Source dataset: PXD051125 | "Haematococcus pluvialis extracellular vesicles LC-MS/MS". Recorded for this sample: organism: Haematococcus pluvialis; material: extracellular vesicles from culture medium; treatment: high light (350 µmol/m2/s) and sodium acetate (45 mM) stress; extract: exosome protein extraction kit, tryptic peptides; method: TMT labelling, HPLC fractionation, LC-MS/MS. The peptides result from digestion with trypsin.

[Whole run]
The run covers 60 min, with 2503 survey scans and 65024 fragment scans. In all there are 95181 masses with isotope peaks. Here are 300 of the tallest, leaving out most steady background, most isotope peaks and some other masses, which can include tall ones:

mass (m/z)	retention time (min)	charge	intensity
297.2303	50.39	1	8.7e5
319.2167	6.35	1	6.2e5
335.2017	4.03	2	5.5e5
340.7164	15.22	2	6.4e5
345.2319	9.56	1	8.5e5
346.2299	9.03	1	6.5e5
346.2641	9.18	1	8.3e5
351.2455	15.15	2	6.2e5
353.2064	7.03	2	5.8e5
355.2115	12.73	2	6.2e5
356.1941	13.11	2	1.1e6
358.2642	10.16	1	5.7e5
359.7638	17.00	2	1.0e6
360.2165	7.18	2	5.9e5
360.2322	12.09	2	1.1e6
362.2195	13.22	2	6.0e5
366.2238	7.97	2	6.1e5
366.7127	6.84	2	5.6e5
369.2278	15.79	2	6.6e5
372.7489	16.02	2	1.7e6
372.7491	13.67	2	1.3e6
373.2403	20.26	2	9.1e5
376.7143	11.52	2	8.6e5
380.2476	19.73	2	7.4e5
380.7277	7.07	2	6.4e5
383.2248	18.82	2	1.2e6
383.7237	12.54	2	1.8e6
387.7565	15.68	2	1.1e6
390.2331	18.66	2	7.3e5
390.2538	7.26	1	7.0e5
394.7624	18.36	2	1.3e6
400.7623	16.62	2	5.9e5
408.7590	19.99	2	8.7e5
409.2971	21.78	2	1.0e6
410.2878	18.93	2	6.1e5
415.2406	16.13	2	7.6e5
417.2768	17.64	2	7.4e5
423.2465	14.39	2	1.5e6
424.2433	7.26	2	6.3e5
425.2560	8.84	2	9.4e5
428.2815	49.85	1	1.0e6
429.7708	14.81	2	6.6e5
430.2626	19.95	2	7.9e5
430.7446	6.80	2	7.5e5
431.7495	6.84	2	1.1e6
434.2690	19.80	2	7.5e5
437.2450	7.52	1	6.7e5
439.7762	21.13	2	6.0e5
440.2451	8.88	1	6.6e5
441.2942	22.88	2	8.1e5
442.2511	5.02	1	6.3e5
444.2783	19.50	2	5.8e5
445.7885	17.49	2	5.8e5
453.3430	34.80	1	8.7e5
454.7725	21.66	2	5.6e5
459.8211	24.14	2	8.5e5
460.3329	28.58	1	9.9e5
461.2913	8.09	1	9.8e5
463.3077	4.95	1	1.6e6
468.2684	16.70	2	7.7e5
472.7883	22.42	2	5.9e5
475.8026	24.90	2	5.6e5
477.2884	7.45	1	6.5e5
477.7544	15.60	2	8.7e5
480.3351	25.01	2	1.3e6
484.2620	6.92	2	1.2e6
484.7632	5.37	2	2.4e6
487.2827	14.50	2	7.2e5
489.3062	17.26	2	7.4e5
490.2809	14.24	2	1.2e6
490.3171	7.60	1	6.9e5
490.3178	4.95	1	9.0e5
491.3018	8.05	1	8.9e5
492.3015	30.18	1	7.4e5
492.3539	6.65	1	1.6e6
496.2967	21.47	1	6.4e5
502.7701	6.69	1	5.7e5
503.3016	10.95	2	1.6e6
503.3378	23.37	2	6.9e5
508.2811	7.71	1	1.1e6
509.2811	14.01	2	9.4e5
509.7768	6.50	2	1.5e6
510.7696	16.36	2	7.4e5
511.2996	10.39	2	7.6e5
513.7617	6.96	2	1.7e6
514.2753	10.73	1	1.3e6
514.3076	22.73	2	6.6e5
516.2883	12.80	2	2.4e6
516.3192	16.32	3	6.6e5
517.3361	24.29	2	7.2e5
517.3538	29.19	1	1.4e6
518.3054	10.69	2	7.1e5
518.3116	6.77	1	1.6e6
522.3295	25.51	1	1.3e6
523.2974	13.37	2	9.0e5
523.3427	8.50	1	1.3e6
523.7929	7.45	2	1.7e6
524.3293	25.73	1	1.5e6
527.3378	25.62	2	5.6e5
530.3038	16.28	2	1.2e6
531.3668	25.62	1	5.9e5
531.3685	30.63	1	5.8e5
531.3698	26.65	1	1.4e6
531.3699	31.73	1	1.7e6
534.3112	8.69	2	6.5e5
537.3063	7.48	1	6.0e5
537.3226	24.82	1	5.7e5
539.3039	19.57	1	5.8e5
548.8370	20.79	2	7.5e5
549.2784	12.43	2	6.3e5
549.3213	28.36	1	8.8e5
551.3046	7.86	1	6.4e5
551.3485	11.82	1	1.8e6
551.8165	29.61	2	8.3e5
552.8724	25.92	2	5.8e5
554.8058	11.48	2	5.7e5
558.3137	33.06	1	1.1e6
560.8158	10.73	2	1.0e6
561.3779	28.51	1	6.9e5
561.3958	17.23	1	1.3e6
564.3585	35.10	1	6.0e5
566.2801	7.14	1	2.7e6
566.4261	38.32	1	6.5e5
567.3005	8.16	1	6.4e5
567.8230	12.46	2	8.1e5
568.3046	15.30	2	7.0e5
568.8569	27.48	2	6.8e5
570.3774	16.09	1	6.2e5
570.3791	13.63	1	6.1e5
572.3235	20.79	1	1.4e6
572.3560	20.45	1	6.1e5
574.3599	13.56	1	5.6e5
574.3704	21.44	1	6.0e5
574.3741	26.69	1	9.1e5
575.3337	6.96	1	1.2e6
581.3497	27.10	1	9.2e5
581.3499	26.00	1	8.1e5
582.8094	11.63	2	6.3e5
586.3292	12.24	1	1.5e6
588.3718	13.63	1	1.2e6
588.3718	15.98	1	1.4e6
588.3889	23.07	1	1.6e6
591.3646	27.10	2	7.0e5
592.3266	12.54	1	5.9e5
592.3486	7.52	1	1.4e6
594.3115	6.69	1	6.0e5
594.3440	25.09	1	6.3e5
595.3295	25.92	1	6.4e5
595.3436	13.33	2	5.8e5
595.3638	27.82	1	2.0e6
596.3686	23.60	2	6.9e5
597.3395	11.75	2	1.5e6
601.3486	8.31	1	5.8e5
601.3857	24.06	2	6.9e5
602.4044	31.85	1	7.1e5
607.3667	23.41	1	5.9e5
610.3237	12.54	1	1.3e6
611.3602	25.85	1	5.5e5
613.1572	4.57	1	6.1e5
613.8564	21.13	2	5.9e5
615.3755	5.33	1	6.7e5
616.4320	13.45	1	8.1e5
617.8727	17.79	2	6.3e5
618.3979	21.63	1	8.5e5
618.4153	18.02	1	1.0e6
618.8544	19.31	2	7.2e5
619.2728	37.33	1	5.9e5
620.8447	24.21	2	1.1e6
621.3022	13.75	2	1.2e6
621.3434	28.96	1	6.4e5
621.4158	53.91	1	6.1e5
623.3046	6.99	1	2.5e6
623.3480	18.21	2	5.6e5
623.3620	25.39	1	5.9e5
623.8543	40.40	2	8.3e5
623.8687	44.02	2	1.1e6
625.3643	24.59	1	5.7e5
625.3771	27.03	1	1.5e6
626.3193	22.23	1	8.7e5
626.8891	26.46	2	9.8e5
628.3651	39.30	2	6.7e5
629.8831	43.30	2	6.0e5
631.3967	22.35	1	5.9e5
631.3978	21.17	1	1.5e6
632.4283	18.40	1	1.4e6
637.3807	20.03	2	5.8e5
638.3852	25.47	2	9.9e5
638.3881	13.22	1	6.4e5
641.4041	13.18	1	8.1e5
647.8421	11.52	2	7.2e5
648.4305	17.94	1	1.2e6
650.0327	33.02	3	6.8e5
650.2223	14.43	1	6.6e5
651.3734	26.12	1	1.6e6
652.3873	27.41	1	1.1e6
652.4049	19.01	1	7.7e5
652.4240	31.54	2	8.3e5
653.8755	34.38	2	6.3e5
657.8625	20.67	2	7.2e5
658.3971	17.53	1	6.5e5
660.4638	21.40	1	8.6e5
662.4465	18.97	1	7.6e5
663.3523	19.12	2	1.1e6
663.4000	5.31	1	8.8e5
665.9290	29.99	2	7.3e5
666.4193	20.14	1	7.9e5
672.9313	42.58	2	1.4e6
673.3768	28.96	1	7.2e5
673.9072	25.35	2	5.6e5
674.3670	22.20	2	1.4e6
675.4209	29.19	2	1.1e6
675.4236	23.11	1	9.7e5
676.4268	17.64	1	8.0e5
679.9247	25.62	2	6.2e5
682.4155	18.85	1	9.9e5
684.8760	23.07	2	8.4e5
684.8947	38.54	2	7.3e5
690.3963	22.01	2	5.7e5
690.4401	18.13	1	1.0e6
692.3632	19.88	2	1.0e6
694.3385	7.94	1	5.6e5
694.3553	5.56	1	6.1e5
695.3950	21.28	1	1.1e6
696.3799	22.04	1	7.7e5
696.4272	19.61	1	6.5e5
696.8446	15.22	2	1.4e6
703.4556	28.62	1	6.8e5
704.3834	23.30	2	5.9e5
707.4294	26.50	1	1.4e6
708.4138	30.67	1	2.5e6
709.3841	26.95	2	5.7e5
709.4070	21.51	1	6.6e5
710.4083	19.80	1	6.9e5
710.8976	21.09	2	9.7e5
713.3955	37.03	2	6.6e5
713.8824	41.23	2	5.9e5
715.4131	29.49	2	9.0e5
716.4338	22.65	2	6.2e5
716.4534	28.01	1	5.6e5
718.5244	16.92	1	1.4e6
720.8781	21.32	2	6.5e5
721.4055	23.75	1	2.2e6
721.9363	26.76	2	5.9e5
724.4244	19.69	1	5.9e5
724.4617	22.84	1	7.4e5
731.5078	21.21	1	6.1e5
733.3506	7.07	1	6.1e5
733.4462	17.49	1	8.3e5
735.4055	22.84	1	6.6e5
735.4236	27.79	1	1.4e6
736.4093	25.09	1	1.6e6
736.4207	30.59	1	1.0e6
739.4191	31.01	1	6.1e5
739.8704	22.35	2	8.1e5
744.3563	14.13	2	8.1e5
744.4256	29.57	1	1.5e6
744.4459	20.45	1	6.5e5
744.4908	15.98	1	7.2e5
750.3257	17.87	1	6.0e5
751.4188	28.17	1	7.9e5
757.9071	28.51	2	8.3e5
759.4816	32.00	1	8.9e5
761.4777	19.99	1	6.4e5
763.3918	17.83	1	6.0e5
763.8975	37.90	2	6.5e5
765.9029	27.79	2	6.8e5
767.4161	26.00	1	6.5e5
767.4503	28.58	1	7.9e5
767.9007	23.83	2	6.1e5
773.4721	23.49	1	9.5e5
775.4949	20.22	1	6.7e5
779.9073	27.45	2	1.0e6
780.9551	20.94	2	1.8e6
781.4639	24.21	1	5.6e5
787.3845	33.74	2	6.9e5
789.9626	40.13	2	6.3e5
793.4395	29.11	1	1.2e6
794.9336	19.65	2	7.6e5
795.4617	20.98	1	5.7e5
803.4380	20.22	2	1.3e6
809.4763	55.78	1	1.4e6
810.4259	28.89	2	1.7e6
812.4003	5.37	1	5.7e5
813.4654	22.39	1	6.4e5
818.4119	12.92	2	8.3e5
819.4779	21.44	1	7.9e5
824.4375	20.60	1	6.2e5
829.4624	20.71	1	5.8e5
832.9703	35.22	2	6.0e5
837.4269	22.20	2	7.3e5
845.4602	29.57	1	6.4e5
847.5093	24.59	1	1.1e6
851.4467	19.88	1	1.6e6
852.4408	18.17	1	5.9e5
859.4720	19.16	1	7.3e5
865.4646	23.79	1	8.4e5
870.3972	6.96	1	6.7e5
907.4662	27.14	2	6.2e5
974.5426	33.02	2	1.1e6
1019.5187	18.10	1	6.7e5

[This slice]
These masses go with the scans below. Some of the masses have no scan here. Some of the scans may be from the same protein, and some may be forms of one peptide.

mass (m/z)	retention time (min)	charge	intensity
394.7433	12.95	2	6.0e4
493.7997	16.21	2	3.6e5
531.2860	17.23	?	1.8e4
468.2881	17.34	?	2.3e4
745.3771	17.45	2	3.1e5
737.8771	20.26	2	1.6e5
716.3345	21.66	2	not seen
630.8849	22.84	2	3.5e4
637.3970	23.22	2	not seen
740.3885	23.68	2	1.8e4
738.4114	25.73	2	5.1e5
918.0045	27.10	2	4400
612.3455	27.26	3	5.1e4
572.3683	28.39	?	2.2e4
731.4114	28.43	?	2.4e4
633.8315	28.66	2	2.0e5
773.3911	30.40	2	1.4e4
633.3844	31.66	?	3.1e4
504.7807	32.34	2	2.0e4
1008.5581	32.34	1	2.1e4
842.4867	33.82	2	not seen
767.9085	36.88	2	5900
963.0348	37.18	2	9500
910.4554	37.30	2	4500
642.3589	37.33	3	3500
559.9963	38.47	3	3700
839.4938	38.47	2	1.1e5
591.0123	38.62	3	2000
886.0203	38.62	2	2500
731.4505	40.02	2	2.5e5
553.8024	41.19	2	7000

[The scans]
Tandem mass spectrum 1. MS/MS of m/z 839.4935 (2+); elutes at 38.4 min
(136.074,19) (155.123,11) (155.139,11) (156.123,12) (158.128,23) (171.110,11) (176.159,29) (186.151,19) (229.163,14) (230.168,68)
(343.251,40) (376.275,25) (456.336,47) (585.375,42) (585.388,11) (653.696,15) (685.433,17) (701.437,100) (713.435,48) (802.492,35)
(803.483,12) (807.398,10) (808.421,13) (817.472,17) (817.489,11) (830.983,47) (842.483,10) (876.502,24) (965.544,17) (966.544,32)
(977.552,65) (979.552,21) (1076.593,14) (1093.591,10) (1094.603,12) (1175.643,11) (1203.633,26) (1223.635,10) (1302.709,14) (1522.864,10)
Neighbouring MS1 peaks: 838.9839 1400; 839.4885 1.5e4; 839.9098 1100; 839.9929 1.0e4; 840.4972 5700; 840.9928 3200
Peak labels: 136.074 (imm(Y)), 230.168 (tag ion), 343.251 (b1), 376.275 (y1), 456.336 (b2), 585.375 (b3), 701.437 (y4), 713.435 (b4), 802.492 (y5), 830.983 (precursor-NH3 2+), 876.502 (b5), 965.544 (y6), 977.552 (b6), 1076.593 (y7-NH3), 1093.591 (y7), 1094.603 (y7 isotope), 1175.643 (a8), 1203.633 (b8), 1302.709 (b9)
Rank 1: (tmt)-LIEQYTPEVK(tmt) (confidence 99%)

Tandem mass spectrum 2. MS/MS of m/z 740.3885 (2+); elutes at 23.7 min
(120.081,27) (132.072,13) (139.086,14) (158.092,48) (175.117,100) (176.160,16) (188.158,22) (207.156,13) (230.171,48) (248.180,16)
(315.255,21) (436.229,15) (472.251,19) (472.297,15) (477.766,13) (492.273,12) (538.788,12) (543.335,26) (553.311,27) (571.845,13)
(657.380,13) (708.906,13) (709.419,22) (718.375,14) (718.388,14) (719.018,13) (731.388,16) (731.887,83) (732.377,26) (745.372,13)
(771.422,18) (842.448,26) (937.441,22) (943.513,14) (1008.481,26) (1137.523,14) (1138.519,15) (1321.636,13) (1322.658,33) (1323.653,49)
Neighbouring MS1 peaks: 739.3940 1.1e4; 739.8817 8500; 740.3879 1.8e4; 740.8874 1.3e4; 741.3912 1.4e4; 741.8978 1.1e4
Peak labels: 120.081 (imm(F)), 158.092 (y1-NH3), 175.117 (y1), 230.171 (tag ion), 315.255 (a1), 436.229 (y3), 472.297 (b2), 543.335 (b3), 657.380 (b4), 731.388 (precursor-H2O 2+), 731.887 (precursor-NH3 2+), 771.422 (b5), 842.448 (b6), 937.441 (y8), 943.513 (b7), 1008.481 (y9), 1137.523 (y10), 1138.519 (y10 isotope)
Rank 1: (tmt)-LEANNATTNFR (confidence 99%)

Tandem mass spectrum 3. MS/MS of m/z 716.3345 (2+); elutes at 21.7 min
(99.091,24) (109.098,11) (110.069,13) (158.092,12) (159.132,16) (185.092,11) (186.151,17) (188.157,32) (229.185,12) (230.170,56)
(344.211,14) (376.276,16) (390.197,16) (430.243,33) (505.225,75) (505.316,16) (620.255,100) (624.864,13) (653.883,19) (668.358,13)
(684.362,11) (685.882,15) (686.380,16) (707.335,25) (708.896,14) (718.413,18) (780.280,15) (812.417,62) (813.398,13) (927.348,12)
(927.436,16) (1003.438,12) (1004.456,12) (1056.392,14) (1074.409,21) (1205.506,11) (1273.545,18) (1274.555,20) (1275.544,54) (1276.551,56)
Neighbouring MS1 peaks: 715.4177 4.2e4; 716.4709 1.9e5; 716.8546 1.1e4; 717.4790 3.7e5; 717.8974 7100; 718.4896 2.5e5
Peak labels: 230.170 (tag ion), 376.276 (y1), 390.197 (b1), 505.225 (b2), 505.316 (y2), 620.255 (b3), 707.335 (precursor-H2O 2+), 780.280 (b4), 812.417 (y4), 927.348 (b5), 927.436 (y5), 1056.392 (b6)
Rank 1: (tmt)-C(cam)DDC(cam)FEK(tmt) (confidence 99%)

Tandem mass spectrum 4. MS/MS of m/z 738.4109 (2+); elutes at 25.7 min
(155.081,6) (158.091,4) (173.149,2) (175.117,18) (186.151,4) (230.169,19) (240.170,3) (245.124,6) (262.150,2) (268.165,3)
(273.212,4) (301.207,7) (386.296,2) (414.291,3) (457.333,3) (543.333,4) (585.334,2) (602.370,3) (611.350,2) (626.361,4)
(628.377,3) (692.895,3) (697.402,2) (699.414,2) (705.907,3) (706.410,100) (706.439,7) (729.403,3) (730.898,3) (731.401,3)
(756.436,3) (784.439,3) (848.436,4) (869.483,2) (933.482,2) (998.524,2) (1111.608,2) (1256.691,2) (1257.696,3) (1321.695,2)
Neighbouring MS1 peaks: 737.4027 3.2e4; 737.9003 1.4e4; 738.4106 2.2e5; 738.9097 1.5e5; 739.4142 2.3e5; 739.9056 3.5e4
Peak labels: 158.091 (y1-NH3), 175.117 (y1), 230.169 (tag ion), 245.124 (y2-NH3), 262.150 (y2), 268.165 (PGI internal), 273.212 (a1), 301.207 (b1), 386.296 (a2), 414.291 (b2), 543.333 (b3), 611.350 (y6-NH3), 628.377 (y6), 699.414 (y7), 706.410 (precursor-CH4SO 2+), 729.403 (precursor-H2O 2+), 784.439 (b6-CH4SO), 848.436 (b6), 869.483 (y9-CH4SO), 933.482 (y9), 998.524 (y10-CH4SO), 1111.608 (y11-CH4SO)
Rank 1: (tmt)-AIESM(ox)APGIVSR (confidence 99%)

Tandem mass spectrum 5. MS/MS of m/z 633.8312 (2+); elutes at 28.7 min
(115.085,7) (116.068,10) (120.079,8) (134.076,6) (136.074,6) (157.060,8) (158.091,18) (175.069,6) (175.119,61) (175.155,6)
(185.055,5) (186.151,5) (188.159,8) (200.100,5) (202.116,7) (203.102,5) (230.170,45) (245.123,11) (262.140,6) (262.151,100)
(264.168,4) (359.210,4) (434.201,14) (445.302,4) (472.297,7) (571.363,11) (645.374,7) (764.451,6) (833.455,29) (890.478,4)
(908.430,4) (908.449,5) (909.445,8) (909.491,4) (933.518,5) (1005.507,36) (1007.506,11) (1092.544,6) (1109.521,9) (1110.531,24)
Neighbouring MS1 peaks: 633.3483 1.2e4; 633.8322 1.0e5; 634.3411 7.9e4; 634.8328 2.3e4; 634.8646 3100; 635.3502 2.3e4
Peak labels: 120.079 (imm(F)), 158.091 (y1-NH3), 175.119 (y1), 230.170 (tag ion), 245.123 (y2-NH3), 262.151 (y2), 359.210 (b1), 434.201 (y4), 472.297 (b2), 571.363 (b3), 833.455 (b5), 890.478 (b6), 908.449 (y8), 1005.507 (b7), 1092.544 (b8)
Rank 1: (tmt)-EIVFDGDSR (confidence 99%)

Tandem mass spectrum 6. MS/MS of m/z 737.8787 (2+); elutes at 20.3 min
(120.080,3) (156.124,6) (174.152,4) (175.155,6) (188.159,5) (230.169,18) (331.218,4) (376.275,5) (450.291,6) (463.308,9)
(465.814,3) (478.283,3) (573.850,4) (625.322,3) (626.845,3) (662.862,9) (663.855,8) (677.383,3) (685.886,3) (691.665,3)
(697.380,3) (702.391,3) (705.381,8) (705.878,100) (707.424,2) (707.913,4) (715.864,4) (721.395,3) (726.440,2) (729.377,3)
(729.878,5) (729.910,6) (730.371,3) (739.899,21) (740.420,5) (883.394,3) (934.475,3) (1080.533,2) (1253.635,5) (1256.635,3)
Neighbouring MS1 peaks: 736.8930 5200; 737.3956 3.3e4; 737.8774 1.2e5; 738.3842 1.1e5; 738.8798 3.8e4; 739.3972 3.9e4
Peak labels: 120.080 (imm(F)), 230.169 (tag ion), 331.218 (b1), 376.275 (y1), 450.291 (a2), 463.308 (y2), 478.283 (b2), 625.322 (b3), 705.878 (precursor-CH4SO 2+), 721.395 (y4), 729.377 (precursor-NH3 2+), 729.878 (precursor-NH3 2+ isotope), 883.394 (b5)
Rank 1: (tmt)-TFM(ox)EEESK(tmt) (confidence 90%)

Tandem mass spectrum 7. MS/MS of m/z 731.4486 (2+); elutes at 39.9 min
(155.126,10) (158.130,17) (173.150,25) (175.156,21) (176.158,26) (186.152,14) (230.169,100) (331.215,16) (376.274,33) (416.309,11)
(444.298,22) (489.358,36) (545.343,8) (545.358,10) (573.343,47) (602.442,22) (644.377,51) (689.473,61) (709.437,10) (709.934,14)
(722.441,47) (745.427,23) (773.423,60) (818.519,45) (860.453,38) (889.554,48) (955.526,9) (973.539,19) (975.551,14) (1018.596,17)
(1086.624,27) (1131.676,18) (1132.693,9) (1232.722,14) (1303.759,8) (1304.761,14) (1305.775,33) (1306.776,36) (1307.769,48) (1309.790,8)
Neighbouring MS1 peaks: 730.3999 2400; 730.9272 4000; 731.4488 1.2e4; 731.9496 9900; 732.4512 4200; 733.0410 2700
Peak labels: 230.169 (tag ion), 331.215 (b1), 376.274 (y1), 416.309 (a2), 444.298 (b2), 489.358 (y2), 545.343 (a3), 573.343 (b3), 602.442 (y3), 644.377 (b4), 689.473 (y4), 722.441 (precursor-H2O 2+), 745.427 (a5), 773.423 (b5), 818.519 (y5), 860.453 (b6), 889.554 (y6), 955.526 (b7-H2O), 973.539 (b7), 1018.596 (y7), 1086.624 (b8), 1131.676 (y8)
Rank 1: (tmt)-TLEAESLLK(tmt) (confidence 99%)

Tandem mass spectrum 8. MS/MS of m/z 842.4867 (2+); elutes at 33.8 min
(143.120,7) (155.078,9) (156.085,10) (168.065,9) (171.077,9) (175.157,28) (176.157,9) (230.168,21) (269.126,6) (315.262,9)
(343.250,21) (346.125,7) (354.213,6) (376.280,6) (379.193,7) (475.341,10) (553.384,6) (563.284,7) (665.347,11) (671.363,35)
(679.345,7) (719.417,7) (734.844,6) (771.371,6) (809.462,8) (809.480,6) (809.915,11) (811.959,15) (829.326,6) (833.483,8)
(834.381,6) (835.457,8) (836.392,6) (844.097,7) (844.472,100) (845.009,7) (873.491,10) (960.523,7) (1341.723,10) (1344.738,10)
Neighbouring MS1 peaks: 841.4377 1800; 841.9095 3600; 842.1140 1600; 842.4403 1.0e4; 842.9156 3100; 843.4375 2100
Peak labels: 269.126 (PGN internal), 315.262 (a1), 343.250 (b1), 376.280 (y1), 475.341 (y2), 671.363 (y11 2+), 719.417 (y4), 833.483 (precursor-H2O 2+), 873.491 (y6), 960.523 (y7), 1341.723 (y11)
Rank 1: (tmt)-IPGNISGPEDVK(tmt) (confidence 99%)

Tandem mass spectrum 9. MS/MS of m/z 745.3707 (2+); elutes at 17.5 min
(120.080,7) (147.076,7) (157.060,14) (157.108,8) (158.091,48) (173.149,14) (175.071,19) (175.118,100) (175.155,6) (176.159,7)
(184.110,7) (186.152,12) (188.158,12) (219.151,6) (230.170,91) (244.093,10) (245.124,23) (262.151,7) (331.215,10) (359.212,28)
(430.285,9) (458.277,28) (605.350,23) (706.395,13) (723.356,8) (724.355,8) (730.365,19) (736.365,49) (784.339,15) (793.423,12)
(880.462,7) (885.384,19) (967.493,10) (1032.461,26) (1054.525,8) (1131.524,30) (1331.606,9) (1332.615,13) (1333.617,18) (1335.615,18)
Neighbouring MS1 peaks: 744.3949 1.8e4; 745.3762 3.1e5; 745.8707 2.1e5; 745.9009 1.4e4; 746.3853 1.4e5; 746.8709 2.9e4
Peak labels: 120.080 (imm(F)), 147.076 (SS-CO internal), 157.060 (SS-H2O internal), 157.108 (y1-H2O), 158.091 (y1-NH3), 175.071 (SS internal), 175.118 (y1), 230.170 (tag ion), 245.124 (y2-NH3), 262.151 (y2), 331.215 (a1), 359.212 (b1), 430.285 (a2), 458.277 (b2), 605.350 (b3), 706.395 (b4), 736.365 (precursor-H2O 2+), 784.339 (y8), 793.423 (b5), 880.462 (b6), 885.384 (y9), 967.493 (b7), 1032.461 (y10), 1054.525 (b8), 1131.524 (y11)
Rank 1: (tmt)-EVFTSSSSSSSR (confidence 99%)

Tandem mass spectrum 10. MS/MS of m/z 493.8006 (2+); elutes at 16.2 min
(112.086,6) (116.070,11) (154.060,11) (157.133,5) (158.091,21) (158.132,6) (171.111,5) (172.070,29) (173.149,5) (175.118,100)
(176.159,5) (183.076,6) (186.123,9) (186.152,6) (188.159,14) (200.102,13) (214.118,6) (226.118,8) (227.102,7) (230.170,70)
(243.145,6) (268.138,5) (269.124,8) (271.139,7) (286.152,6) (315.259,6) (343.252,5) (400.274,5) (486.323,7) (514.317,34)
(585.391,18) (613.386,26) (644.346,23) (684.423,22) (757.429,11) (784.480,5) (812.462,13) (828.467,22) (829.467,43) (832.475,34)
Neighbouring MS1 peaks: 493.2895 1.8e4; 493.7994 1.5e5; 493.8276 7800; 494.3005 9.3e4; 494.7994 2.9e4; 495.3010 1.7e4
Peak labels: 112.086 (imm(R-NH3)), 158.091 (y1-NH3), 175.118 (y1), 230.170 (tag ion), 271.139 (GNV internal), 286.152 (y2-NH3), 315.259 (a1), 343.252 (b1), 400.274 (b2), 486.323 (a3), 514.317 (b3), 585.391 (a4), 613.386 (b4), 644.346 (y6), 684.423 (b5)
Rank 1: (tmt)-IGNVAQR (confidence 99%)

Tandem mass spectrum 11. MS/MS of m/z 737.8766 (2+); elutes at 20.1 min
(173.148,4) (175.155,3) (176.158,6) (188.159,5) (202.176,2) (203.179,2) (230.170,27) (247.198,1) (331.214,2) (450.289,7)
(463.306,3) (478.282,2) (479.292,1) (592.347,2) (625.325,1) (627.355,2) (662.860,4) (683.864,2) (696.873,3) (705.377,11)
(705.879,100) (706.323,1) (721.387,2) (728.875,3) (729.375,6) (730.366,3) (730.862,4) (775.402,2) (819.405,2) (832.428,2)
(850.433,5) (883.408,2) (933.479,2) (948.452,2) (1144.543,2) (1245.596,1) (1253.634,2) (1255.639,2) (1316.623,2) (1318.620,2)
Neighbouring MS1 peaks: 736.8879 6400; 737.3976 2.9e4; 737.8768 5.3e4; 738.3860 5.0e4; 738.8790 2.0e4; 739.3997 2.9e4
The same precursor as scan 6 and at about the same time. Shared peaks include that scan's b1, b2, b3, b5, y2 and y4.
Peak labels: 230.170 (tag ion), 331.214 (b1), 450.289 (a2), 463.306 (y2), 478.282 (b2), 592.347 (y3), 625.325 (b3), 705.879 (precursor-CH4SO 2+), 721.387 (y4), 728.875 (precursor-H2O 2+), 729.375 (precursor-NH3 2+), 819.405 (b5-CH4SO), 832.428 (y5-H2O), 850.433 (y5), 883.408 (b5), 948.452 (b6-CH4SO), 1144.543 (y7)
Rank 1: (tmt)-TFM(ox)EEESK(tmt) (confidence 99%)

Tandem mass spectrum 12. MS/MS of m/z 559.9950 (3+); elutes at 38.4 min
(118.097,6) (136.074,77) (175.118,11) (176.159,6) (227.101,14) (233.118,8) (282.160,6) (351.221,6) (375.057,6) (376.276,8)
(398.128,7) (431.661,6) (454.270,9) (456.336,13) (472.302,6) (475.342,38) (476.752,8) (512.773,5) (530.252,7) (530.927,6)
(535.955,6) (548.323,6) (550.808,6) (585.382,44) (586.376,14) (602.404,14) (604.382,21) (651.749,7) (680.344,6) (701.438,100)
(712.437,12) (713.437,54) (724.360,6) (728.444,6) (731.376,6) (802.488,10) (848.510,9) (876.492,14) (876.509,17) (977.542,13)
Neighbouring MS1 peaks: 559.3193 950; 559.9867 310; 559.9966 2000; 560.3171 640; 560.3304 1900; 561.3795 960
The same neutral mass as scan 1, at another charge and at about the same time. Recurring here: scan 1's b2, b3, b4, b5, b6, y1, y4 and y5.
Peak labels: 136.074 (imm(Y)), 227.101 (PE internal), 351.221 (y4 2+), 376.276 (y1), 456.336 (b2), 475.342 (y2), 585.382 (b3), 586.376 (y3-H2O), 604.382 (y3), 701.438 (y4), 713.437 (b4), 802.488 (y5), 848.510 (a5), 876.509 (b5), 977.542 (b6)
Rank 1: (tmt)-LIEQYTPEVK(tmt) (confidence 99%)

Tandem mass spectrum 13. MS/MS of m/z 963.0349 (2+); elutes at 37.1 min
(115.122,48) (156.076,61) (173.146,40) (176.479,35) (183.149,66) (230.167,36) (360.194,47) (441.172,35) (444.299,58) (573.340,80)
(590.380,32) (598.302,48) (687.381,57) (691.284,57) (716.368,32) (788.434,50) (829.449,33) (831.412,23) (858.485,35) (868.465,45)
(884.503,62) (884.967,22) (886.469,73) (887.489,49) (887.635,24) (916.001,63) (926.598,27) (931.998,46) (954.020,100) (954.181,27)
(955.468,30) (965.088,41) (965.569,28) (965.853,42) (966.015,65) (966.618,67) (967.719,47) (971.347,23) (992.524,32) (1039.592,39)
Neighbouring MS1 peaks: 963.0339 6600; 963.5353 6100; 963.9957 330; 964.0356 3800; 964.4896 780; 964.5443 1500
Peak labels: 230.167 (tag ion), 360.194 (y3), 444.299 (b2), 573.340 (b3), 687.381 (b4), 716.368 (y6), 829.449 (y7), 858.485 (a6), 868.465 (b6-H2O), 886.469 (b6), 954.020 (precursor-H2O 2+), 1039.592 (y9)
Rank 1: (tmt)-TIENAQPILQIDNAR (confidence 99%)

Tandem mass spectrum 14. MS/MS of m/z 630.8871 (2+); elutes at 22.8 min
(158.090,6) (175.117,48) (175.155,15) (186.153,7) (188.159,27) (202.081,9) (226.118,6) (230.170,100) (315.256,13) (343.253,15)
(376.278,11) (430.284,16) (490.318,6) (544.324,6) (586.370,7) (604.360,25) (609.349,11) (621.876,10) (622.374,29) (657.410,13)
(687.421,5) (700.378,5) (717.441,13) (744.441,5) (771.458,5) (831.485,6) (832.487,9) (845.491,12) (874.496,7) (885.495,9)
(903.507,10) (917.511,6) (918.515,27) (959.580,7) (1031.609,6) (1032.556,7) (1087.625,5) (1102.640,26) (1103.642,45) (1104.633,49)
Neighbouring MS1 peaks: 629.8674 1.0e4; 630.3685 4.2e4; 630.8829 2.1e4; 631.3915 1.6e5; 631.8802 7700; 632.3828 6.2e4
Peak labels: 230.170 (tag ion), 315.256 (a1), 343.253 (b1), 376.278 (y1), 430.284 (b2), 490.318 (y2), 544.324 (b3), 604.360 (y3), 621.876 (precursor-H2O 2+), 622.374 (precursor-NH3 2+), 657.410 (b4), 717.441 (y4), 771.458 (b5), 831.485 (y5), 885.495 (b6), 918.515 (y6)
Rank 1: (tmt)-LSNINNK(tmt) (confidence 90%)

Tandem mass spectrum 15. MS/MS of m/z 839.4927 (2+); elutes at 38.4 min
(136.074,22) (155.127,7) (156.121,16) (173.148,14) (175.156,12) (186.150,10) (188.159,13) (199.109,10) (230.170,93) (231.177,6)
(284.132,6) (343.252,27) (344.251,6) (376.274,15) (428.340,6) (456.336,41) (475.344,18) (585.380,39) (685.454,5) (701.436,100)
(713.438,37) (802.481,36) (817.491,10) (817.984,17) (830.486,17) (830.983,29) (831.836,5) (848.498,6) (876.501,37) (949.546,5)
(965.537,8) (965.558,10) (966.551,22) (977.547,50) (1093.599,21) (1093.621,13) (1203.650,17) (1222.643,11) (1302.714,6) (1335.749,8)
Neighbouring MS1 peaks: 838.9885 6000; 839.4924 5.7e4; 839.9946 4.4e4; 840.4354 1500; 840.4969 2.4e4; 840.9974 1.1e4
The same precursor as scan 1 and at about the same time. Shared peaks include that scan's b6, b8, b9, y1, y4, y5, y6 and y7.
Peak labels: 136.074 (imm(Y)), 199.109 (TP internal), 230.170 (tag ion), 343.252 (b1), 376.274 (y1), 428.340 (a2), 456.336 (b2), 475.344 (y2), 585.380 (b3), 701.436 (y4), 713.438 (b4), 802.481 (y5), 830.486 (precursor-H2O 2+), 830.983 (precursor-NH3 2+), 876.501 (b5), 965.558 (y6), 977.547 (b6), 1093.599 (y7), 1203.650 (b8), 1222.643 (y8), 1302.714 (b9), 1335.749 (y9)
Rank 1: (tmt)-LIEQYTPEVK(tmt) (confidence 99%)

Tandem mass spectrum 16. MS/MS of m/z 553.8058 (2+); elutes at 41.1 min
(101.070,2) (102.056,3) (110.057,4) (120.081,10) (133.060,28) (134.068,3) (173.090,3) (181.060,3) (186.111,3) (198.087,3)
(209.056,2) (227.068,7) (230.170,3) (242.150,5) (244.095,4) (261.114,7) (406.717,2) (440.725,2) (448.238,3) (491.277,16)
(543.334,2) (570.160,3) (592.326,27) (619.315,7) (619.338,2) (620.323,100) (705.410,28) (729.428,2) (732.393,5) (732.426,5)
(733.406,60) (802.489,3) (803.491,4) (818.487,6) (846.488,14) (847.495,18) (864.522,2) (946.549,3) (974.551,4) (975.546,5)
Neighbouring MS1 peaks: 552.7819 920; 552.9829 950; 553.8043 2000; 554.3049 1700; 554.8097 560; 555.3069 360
Peak labels: 101.070 (imm(Q)), 102.056 (imm(E)), 120.081 (imm(F)), 133.060 (y1), 230.170 (tag ion), 242.150 (LQ internal), 244.095 (y2-NH3), 261.114 (y2), 491.277 (b2), 592.326 (a3), 620.323 (b3), 705.410 (a4), 733.406 (b4), 846.488 (b5), 946.549 (a6), 974.551 (b6), 975.546 (b6 isotope)
Rank 1: (tmt)-FNEILQN (confidence 95%)

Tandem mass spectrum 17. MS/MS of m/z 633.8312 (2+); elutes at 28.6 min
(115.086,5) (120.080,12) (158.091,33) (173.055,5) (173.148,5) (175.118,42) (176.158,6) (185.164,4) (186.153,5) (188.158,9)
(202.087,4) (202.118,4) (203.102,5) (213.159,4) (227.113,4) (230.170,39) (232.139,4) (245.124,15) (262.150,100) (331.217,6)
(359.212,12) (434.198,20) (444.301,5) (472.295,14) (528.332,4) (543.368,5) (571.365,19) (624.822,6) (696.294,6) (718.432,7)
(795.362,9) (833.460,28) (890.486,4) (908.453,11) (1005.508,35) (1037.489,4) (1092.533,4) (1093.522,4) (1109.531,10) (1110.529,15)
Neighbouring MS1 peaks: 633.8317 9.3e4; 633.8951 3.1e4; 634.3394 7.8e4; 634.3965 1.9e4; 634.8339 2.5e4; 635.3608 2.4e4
The same precursor as scan 5 and at about the same time. The peaks in common include that scan's b5, b6, b7, b8, y1, y2, y4 and y8.
Peak labels: 120.080 (imm(F)), 158.091 (y1-NH3), 173.055 (DG internal), 175.118 (y1), 185.164 (IV-CO internal), 213.159 (IV internal), 230.170 (tag ion), 245.124 (y2-NH3), 262.150 (y2), 331.217 (a1), 359.212 (b1), 434.198 (y4), 444.301 (a2), 472.295 (b2), 543.368 (a3), 571.365 (b3), 624.822 (precursor-H2O 2+), 696.294 (y6), 718.432 (b4), 795.362 (y7), 833.460 (b5), 890.486 (b6), 908.453 (y8), 1005.508 (b7), 1092.533 (b8)
Rank 1: (tmt)-EIVFDGDSR (confidence 99%)

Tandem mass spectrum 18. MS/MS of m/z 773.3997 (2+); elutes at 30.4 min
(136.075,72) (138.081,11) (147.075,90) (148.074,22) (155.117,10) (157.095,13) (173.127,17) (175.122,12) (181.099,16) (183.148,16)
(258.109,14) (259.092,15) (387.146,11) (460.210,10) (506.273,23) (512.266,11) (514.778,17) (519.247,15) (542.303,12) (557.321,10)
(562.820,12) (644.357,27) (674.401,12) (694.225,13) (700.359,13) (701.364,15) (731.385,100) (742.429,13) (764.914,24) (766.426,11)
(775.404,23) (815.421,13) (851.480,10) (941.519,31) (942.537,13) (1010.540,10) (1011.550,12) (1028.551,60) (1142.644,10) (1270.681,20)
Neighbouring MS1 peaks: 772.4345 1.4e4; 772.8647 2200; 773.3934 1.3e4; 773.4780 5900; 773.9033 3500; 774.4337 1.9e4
Peak labels: 147.075 (y1), 258.109 (y2-H2O), 259.092 (y2-NH3), 387.146 (y3-H2O), 557.321 (b3), 644.357 (b4), 731.385 (b5), 815.421 (y7), 941.519 (b7), 1010.540 (b8-H2O), 1011.550 (b8-H2O isotope), 1028.551 (b8), 1270.681 (b10)
Rank 1: (tmt)-QAQSSPLSLEEQ (confidence 99%)

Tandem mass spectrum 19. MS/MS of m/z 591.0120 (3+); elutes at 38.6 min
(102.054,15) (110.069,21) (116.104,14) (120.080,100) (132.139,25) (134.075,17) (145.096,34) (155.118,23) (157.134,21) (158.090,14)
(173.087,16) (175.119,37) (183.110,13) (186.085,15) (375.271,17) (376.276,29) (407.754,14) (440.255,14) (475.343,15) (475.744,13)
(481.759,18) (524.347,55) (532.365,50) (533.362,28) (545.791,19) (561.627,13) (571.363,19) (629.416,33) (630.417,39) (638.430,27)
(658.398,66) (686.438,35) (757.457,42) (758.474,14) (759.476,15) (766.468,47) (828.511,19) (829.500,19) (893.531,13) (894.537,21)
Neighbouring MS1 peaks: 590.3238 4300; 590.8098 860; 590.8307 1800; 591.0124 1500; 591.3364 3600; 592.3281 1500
Peak labels: 102.054 (imm(E)), 376.276 (y1), 407.754 (y6 2+), 475.343 (y2), 532.365 (y3), 571.363 (b3), 629.416 (y4), 658.398 (b4), 686.438 (y5), 757.457 (b5), 828.511 (b6)
Rank 1: (tmt)-LLDSVAEQGPGVK(tmt) (confidence 90%)

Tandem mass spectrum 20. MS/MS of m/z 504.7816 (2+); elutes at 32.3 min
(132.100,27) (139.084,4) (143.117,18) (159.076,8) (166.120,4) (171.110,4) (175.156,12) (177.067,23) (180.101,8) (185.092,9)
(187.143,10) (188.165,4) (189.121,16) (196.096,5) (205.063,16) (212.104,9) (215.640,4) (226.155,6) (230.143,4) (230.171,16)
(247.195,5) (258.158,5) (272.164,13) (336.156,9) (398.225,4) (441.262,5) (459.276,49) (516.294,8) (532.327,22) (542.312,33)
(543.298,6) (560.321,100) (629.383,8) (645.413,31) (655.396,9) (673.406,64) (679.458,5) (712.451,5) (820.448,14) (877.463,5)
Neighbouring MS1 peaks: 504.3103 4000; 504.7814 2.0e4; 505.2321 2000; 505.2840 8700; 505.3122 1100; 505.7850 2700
Peak labels: 132.100 (y1), 171.110 (y2-H2O), 177.067 (M(ox)G-CO internal), 189.121 (y2), 205.063 (M(ox)G internal), 230.171 (tag ion), 336.156 (y3), 441.262 (b2-H2O), 459.276 (b2), 532.327 (a3), 542.312 (b3-H2O), 543.298 (b3-NH3), 560.321 (b3), 645.413 (a4), 655.396 (b4-H2O), 673.406 (b4), 820.448 (b5), 877.463 (b6)
Rank 1: (tmt)-TQTIM(ox)GL (confidence 98%)

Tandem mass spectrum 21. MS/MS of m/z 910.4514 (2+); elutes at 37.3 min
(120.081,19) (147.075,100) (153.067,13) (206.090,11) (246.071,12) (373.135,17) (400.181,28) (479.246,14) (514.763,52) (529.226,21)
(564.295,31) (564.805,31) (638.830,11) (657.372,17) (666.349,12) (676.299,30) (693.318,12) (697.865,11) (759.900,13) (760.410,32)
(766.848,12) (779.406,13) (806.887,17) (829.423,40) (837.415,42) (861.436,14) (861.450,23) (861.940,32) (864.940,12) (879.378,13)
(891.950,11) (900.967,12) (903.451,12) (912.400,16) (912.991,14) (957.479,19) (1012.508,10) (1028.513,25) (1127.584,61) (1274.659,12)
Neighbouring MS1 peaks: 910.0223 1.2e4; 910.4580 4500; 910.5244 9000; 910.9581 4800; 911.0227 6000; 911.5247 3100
Peak labels: 120.081 (imm(F)), 147.075 (y1), 373.135 (y3-NH3), 400.181 (GVNE internal), 529.226 (y5-NH3), 657.372 (b4), 676.299 (y6-NH3), 693.318 (y6), 829.423 (b6), 957.479 (b7), 1028.513 (b8), 1127.584 (b9), 1274.659 (b10)
Rank 1: (tmt)-GQELGDQAVFGVNEQ (confidence 99%)

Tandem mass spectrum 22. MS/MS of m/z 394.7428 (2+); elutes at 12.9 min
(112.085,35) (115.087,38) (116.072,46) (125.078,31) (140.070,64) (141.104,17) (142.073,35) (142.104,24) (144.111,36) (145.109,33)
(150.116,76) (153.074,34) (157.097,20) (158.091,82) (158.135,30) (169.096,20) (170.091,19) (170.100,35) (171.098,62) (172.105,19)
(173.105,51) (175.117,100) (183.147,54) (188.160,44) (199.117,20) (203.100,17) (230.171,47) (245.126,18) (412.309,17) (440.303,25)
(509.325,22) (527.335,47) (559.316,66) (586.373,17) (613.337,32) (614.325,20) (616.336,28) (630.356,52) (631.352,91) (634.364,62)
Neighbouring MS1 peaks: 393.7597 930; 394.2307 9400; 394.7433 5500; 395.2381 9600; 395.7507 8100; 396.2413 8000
Peak labels: no ion series assigned
Rank 1: no confident match

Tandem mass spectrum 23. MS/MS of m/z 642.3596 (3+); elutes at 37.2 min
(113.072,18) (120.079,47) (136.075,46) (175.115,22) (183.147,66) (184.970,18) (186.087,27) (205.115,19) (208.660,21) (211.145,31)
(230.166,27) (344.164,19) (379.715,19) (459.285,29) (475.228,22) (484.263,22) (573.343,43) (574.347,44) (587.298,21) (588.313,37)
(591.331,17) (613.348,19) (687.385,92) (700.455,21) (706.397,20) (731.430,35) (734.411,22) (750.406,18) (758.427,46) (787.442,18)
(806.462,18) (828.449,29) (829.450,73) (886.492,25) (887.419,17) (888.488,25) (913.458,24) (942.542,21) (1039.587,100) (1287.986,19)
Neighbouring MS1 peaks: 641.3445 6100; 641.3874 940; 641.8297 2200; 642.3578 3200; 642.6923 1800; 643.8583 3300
Same neutral mass as scan 13, at another charge and at about the same time. The peaks in common include scan 13's b3, b4, y7 and y9.
Peak labels: 475.228 (y4), 573.343 (b3), 588.313 (y5), 687.385 (b4), 758.427 (b5), 829.450 (y7), 886.492 (b6), 942.542 (y8), 1039.587 (y9)
Rank 1: (tmt)-TIENAQPILQIDNAR (confidence 99%)

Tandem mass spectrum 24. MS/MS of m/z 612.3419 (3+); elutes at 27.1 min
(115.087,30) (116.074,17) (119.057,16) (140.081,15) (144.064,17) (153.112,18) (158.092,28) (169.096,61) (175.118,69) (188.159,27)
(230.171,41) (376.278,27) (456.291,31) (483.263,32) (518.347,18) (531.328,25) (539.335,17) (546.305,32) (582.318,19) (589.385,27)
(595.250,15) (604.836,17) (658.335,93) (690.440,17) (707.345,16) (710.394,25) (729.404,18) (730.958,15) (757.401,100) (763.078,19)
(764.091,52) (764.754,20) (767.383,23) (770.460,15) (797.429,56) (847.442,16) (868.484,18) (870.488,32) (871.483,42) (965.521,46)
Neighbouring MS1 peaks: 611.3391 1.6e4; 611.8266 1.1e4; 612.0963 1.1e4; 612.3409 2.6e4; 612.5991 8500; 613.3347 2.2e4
Peak labels: 230.171 (tag ion), 376.278 (y1), 483.263 (y7 2+), 539.335 (y2), 658.335 (b5), 710.394 (y4), 729.404 (a6), 757.401 (b6), 797.429 (y5), 868.484 (y6), 870.488 (b7), 965.521 (y7)
Rank 1: (tmt)-AQGGDVIPASGNYK(tmt) (confidence 99%)

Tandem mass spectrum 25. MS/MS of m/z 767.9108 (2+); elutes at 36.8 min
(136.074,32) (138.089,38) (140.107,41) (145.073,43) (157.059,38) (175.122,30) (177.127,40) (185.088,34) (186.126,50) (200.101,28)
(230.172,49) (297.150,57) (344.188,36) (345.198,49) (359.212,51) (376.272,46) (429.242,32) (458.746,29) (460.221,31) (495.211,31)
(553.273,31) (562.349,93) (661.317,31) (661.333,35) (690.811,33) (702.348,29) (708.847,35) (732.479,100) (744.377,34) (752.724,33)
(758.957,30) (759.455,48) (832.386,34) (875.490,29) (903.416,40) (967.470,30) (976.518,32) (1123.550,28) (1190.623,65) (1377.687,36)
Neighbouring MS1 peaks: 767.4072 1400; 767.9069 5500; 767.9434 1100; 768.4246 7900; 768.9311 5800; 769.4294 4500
Peak labels: 345.198 (b1), 376.272 (y1), 460.221 (b2), 562.349 (y2), 702.348 (b4), 1190.623 (y8)
Rank 1: (tmt)-N(deam)DELEAAWK(tmt) (confidence 99%)

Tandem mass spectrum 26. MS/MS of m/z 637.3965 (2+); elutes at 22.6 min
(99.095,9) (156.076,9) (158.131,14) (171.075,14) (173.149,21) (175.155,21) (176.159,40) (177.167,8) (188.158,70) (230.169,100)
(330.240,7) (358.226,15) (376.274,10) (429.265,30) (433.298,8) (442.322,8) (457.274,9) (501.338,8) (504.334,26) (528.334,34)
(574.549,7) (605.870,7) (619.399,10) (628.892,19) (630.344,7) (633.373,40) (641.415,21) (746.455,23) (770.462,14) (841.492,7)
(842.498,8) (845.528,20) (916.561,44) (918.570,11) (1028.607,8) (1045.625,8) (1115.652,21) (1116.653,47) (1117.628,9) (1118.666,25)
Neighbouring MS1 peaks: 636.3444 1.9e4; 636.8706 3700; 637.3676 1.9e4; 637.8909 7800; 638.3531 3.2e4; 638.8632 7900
Peak labels: 230.169 (tag ion), 358.226 (b1), 376.274 (y1), 429.265 (b2), 433.298 (y2), 504.334 (y3), 528.334 (b3), 628.892 (precursor-NH3 2+), 633.373 (y4), 641.415 (b4), 746.455 (y5), 770.462 (b5), 841.492 (b6), 842.498 (b6 isotope), 845.528 (y6), 916.561 (y7)
Rank 1: (tmt)-QAVIEAGK(tmt) (confidence 99%)

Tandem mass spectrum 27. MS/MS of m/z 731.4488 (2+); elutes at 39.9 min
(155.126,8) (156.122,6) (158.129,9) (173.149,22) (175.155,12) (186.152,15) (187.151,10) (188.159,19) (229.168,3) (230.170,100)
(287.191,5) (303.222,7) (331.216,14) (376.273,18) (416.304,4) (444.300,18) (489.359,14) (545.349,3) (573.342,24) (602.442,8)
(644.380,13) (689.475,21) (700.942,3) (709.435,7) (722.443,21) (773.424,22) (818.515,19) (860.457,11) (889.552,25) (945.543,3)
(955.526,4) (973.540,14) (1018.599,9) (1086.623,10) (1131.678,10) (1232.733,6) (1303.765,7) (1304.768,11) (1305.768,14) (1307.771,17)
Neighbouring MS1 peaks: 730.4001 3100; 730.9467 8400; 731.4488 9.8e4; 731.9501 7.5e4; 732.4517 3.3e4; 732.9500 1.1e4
The same precursor as scan 7 and at about the same time. Shared peaks include scan 7's y1, y2, y3, y4, y5, y6, y7 and y8.
Peak labels: 230.170 (tag ion), 303.222 (a1), 331.216 (b1), 376.273 (y1), 416.304 (a2), 444.300 (b2), 489.359 (y2), 545.349 (a3), 573.342 (b3), 602.442 (y3), 644.380 (b4), 689.475 (y4), 722.443 (precursor-H2O 2+), 773.424 (b5), 818.515 (y5), 860.457 (b6), 889.552 (y6), 945.543 (a7), 955.526 (b7-H2O), 973.540 (b7), 1018.599 (y7), 1086.623 (b8), 1131.678 (y8)
Rank 1: (tmt)-TLEAESLLK(tmt) (confidence 99%)

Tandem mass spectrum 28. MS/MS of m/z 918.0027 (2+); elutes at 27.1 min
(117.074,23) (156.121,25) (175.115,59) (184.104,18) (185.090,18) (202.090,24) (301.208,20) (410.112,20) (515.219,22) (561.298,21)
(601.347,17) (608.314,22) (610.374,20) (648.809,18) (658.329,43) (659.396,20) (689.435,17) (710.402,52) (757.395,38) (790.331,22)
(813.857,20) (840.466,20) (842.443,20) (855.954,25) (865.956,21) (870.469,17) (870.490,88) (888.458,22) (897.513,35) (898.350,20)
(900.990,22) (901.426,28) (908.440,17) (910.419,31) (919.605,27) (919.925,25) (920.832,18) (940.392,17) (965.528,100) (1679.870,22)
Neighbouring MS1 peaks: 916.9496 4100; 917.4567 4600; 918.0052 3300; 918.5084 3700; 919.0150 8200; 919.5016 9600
The same neutral mass as scan 24, at another charge and at about the same time. Shared peaks include scan 24's b5, b6, b7, y4 and y7.
Peak labels: 301.208 (b1), 658.329 (b5), 710.402 (y4), 757.395 (b6), 870.490 (b7), 965.528 (y7)
Rank 1: (tmt)-AQGGDVIPASGNYK(tmt) (confidence 70%)

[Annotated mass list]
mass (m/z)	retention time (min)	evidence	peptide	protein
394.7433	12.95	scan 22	unknown	-
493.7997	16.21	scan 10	(tmt)-IGNVAQR	Uncharacterized protein (A0A6A0A7F6)
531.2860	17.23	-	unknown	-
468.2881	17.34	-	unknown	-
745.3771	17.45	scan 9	(tmt)-EVFTSSSSSSSR	KRT16 of Homo sapiens (or a close relative), a contaminant
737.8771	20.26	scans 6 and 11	(tmt)-TFM(ox)EEESK(tmt)	clpP
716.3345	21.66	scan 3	(tmt)-C(cam)DDC(cam)FEK(tmt)	SAP domain-containing protein (A0A699ZLK1)
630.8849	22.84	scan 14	(tmt)-LSNINNK(tmt)	clpP
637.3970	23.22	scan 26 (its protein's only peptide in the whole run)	(tmt)-QAVIEAGK(tmt)	PDEase domain-containing protein (A0A6A0AIH9) (rests on one peptide)
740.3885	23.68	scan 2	(tmt)-LEANNATTNFR	clpP
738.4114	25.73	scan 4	(tmt)-AIESM(ox)APGIVSR	atpA
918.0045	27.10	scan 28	(tmt)-AQGGDVIPASGNYK(tmt) (uncertain)	SAP domain-containing protein (A0A699ZLK1), if the peptide is right
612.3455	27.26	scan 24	(tmt)-AQGGDVIPASGNYK(tmt)	SAP domain-containing protein (A0A699ZLK1)
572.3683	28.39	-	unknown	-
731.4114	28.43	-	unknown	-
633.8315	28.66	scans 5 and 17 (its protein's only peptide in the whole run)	(tmt)-EIVFDGDSR	RuBisCO large subunit-binding protein subunit alpha, chloroplastic (A0A6A0A079) (rests on one peptide)
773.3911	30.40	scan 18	(tmt)-QAQSSPLSLEEQ	atpA
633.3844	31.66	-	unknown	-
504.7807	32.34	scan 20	(tmt)-TQTIM(ox)GL	clpP
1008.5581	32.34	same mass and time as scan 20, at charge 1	(tmt)-TQTIM(ox)GL	clpP
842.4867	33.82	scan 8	(tmt)-IPGNISGPEDVK(tmt)	Uncharacterized protein (A0A6A0A7F6)
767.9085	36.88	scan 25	(tmt)-N(deam)DELEAAWK(tmt)	Glucose-6-phosphate 1-dehydrogenase (A0A699YPV1)
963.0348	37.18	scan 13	(tmt)-TIENAQPILQIDNAR	KRT16 of Homo sapiens (or a close relative), a contaminant
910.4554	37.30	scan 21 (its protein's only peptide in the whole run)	(tmt)-GQELGDQAVFGVNEQ	NAD(P)-bd_dom domain-containing protein (A0A699Z384) (rests on one peptide)
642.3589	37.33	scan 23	(tmt)-TIENAQPILQIDNAR	KRT16 of Homo sapiens (or a close relative), a contaminant
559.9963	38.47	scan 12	(tmt)-LIEQYTPEVK(tmt)	atpA
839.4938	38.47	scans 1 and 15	(tmt)-LIEQYTPEVK(tmt)	atpA
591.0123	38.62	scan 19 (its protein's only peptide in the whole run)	(tmt)-LLDSVAEQGPGVK(tmt)	non-specific serine/threonine protein kinase (A0A699YXN4) (rests on one peptide)
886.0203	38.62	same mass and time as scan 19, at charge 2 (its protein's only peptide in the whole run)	(tmt)-LLDSVAEQGPGVK(tmt)	non-specific serine/threonine protein kinase (A0A699YXN4) (rests on one peptide)
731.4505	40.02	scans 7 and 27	(tmt)-TLEAESLLK(tmt)	atpA
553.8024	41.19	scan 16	(tmt)-FNEILQN	atpA

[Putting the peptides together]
- Scans 1, 4, 7, 12, 15, 16, 18 and 27: 5 peptides of ATP synthase subunit alpha, chloroplastic (atpA, A0A0S2IDE6, Haematococcus lacustris). These scans cover residues 16-25, 129-140, 423-434, 472-478 and 483-491 of its 505 residues.
- Scans 2, 6, 11, 14 and 20: 4 peptides of ATP-dependent Clp protease proteolytic subunit (clpP, A0A0S2IDB0, Haematococcus lacustris). These scans cover residues 536-542, 560-566, 629-639 and 649-656 of its 831 residues.
- Scans 3 and 24: 2 peptides of SAP domain-containing protein (HaLaN_21314, A0A699ZLK1, Haematococcus lacustris). These scans cover residues 28-41 and 157-163 of its 174 residues. Scan 28 may belong here too.
- Scans 8 and 10: 2 peptides of Uncharacterized protein (HaLaN_26906, A0A6A0A7F6, Haematococcus lacustris). These scans cover residues 70-76 and 91-102 of its 105 residues.
- Scans 9, 13 and 23: 2 peptides of Keratin, type I cytoskeletal 16 (KRT16, P08779, Homo sapiens), a common contaminant. These scans cover residues 182-196 and 442-453 of its 473 residues.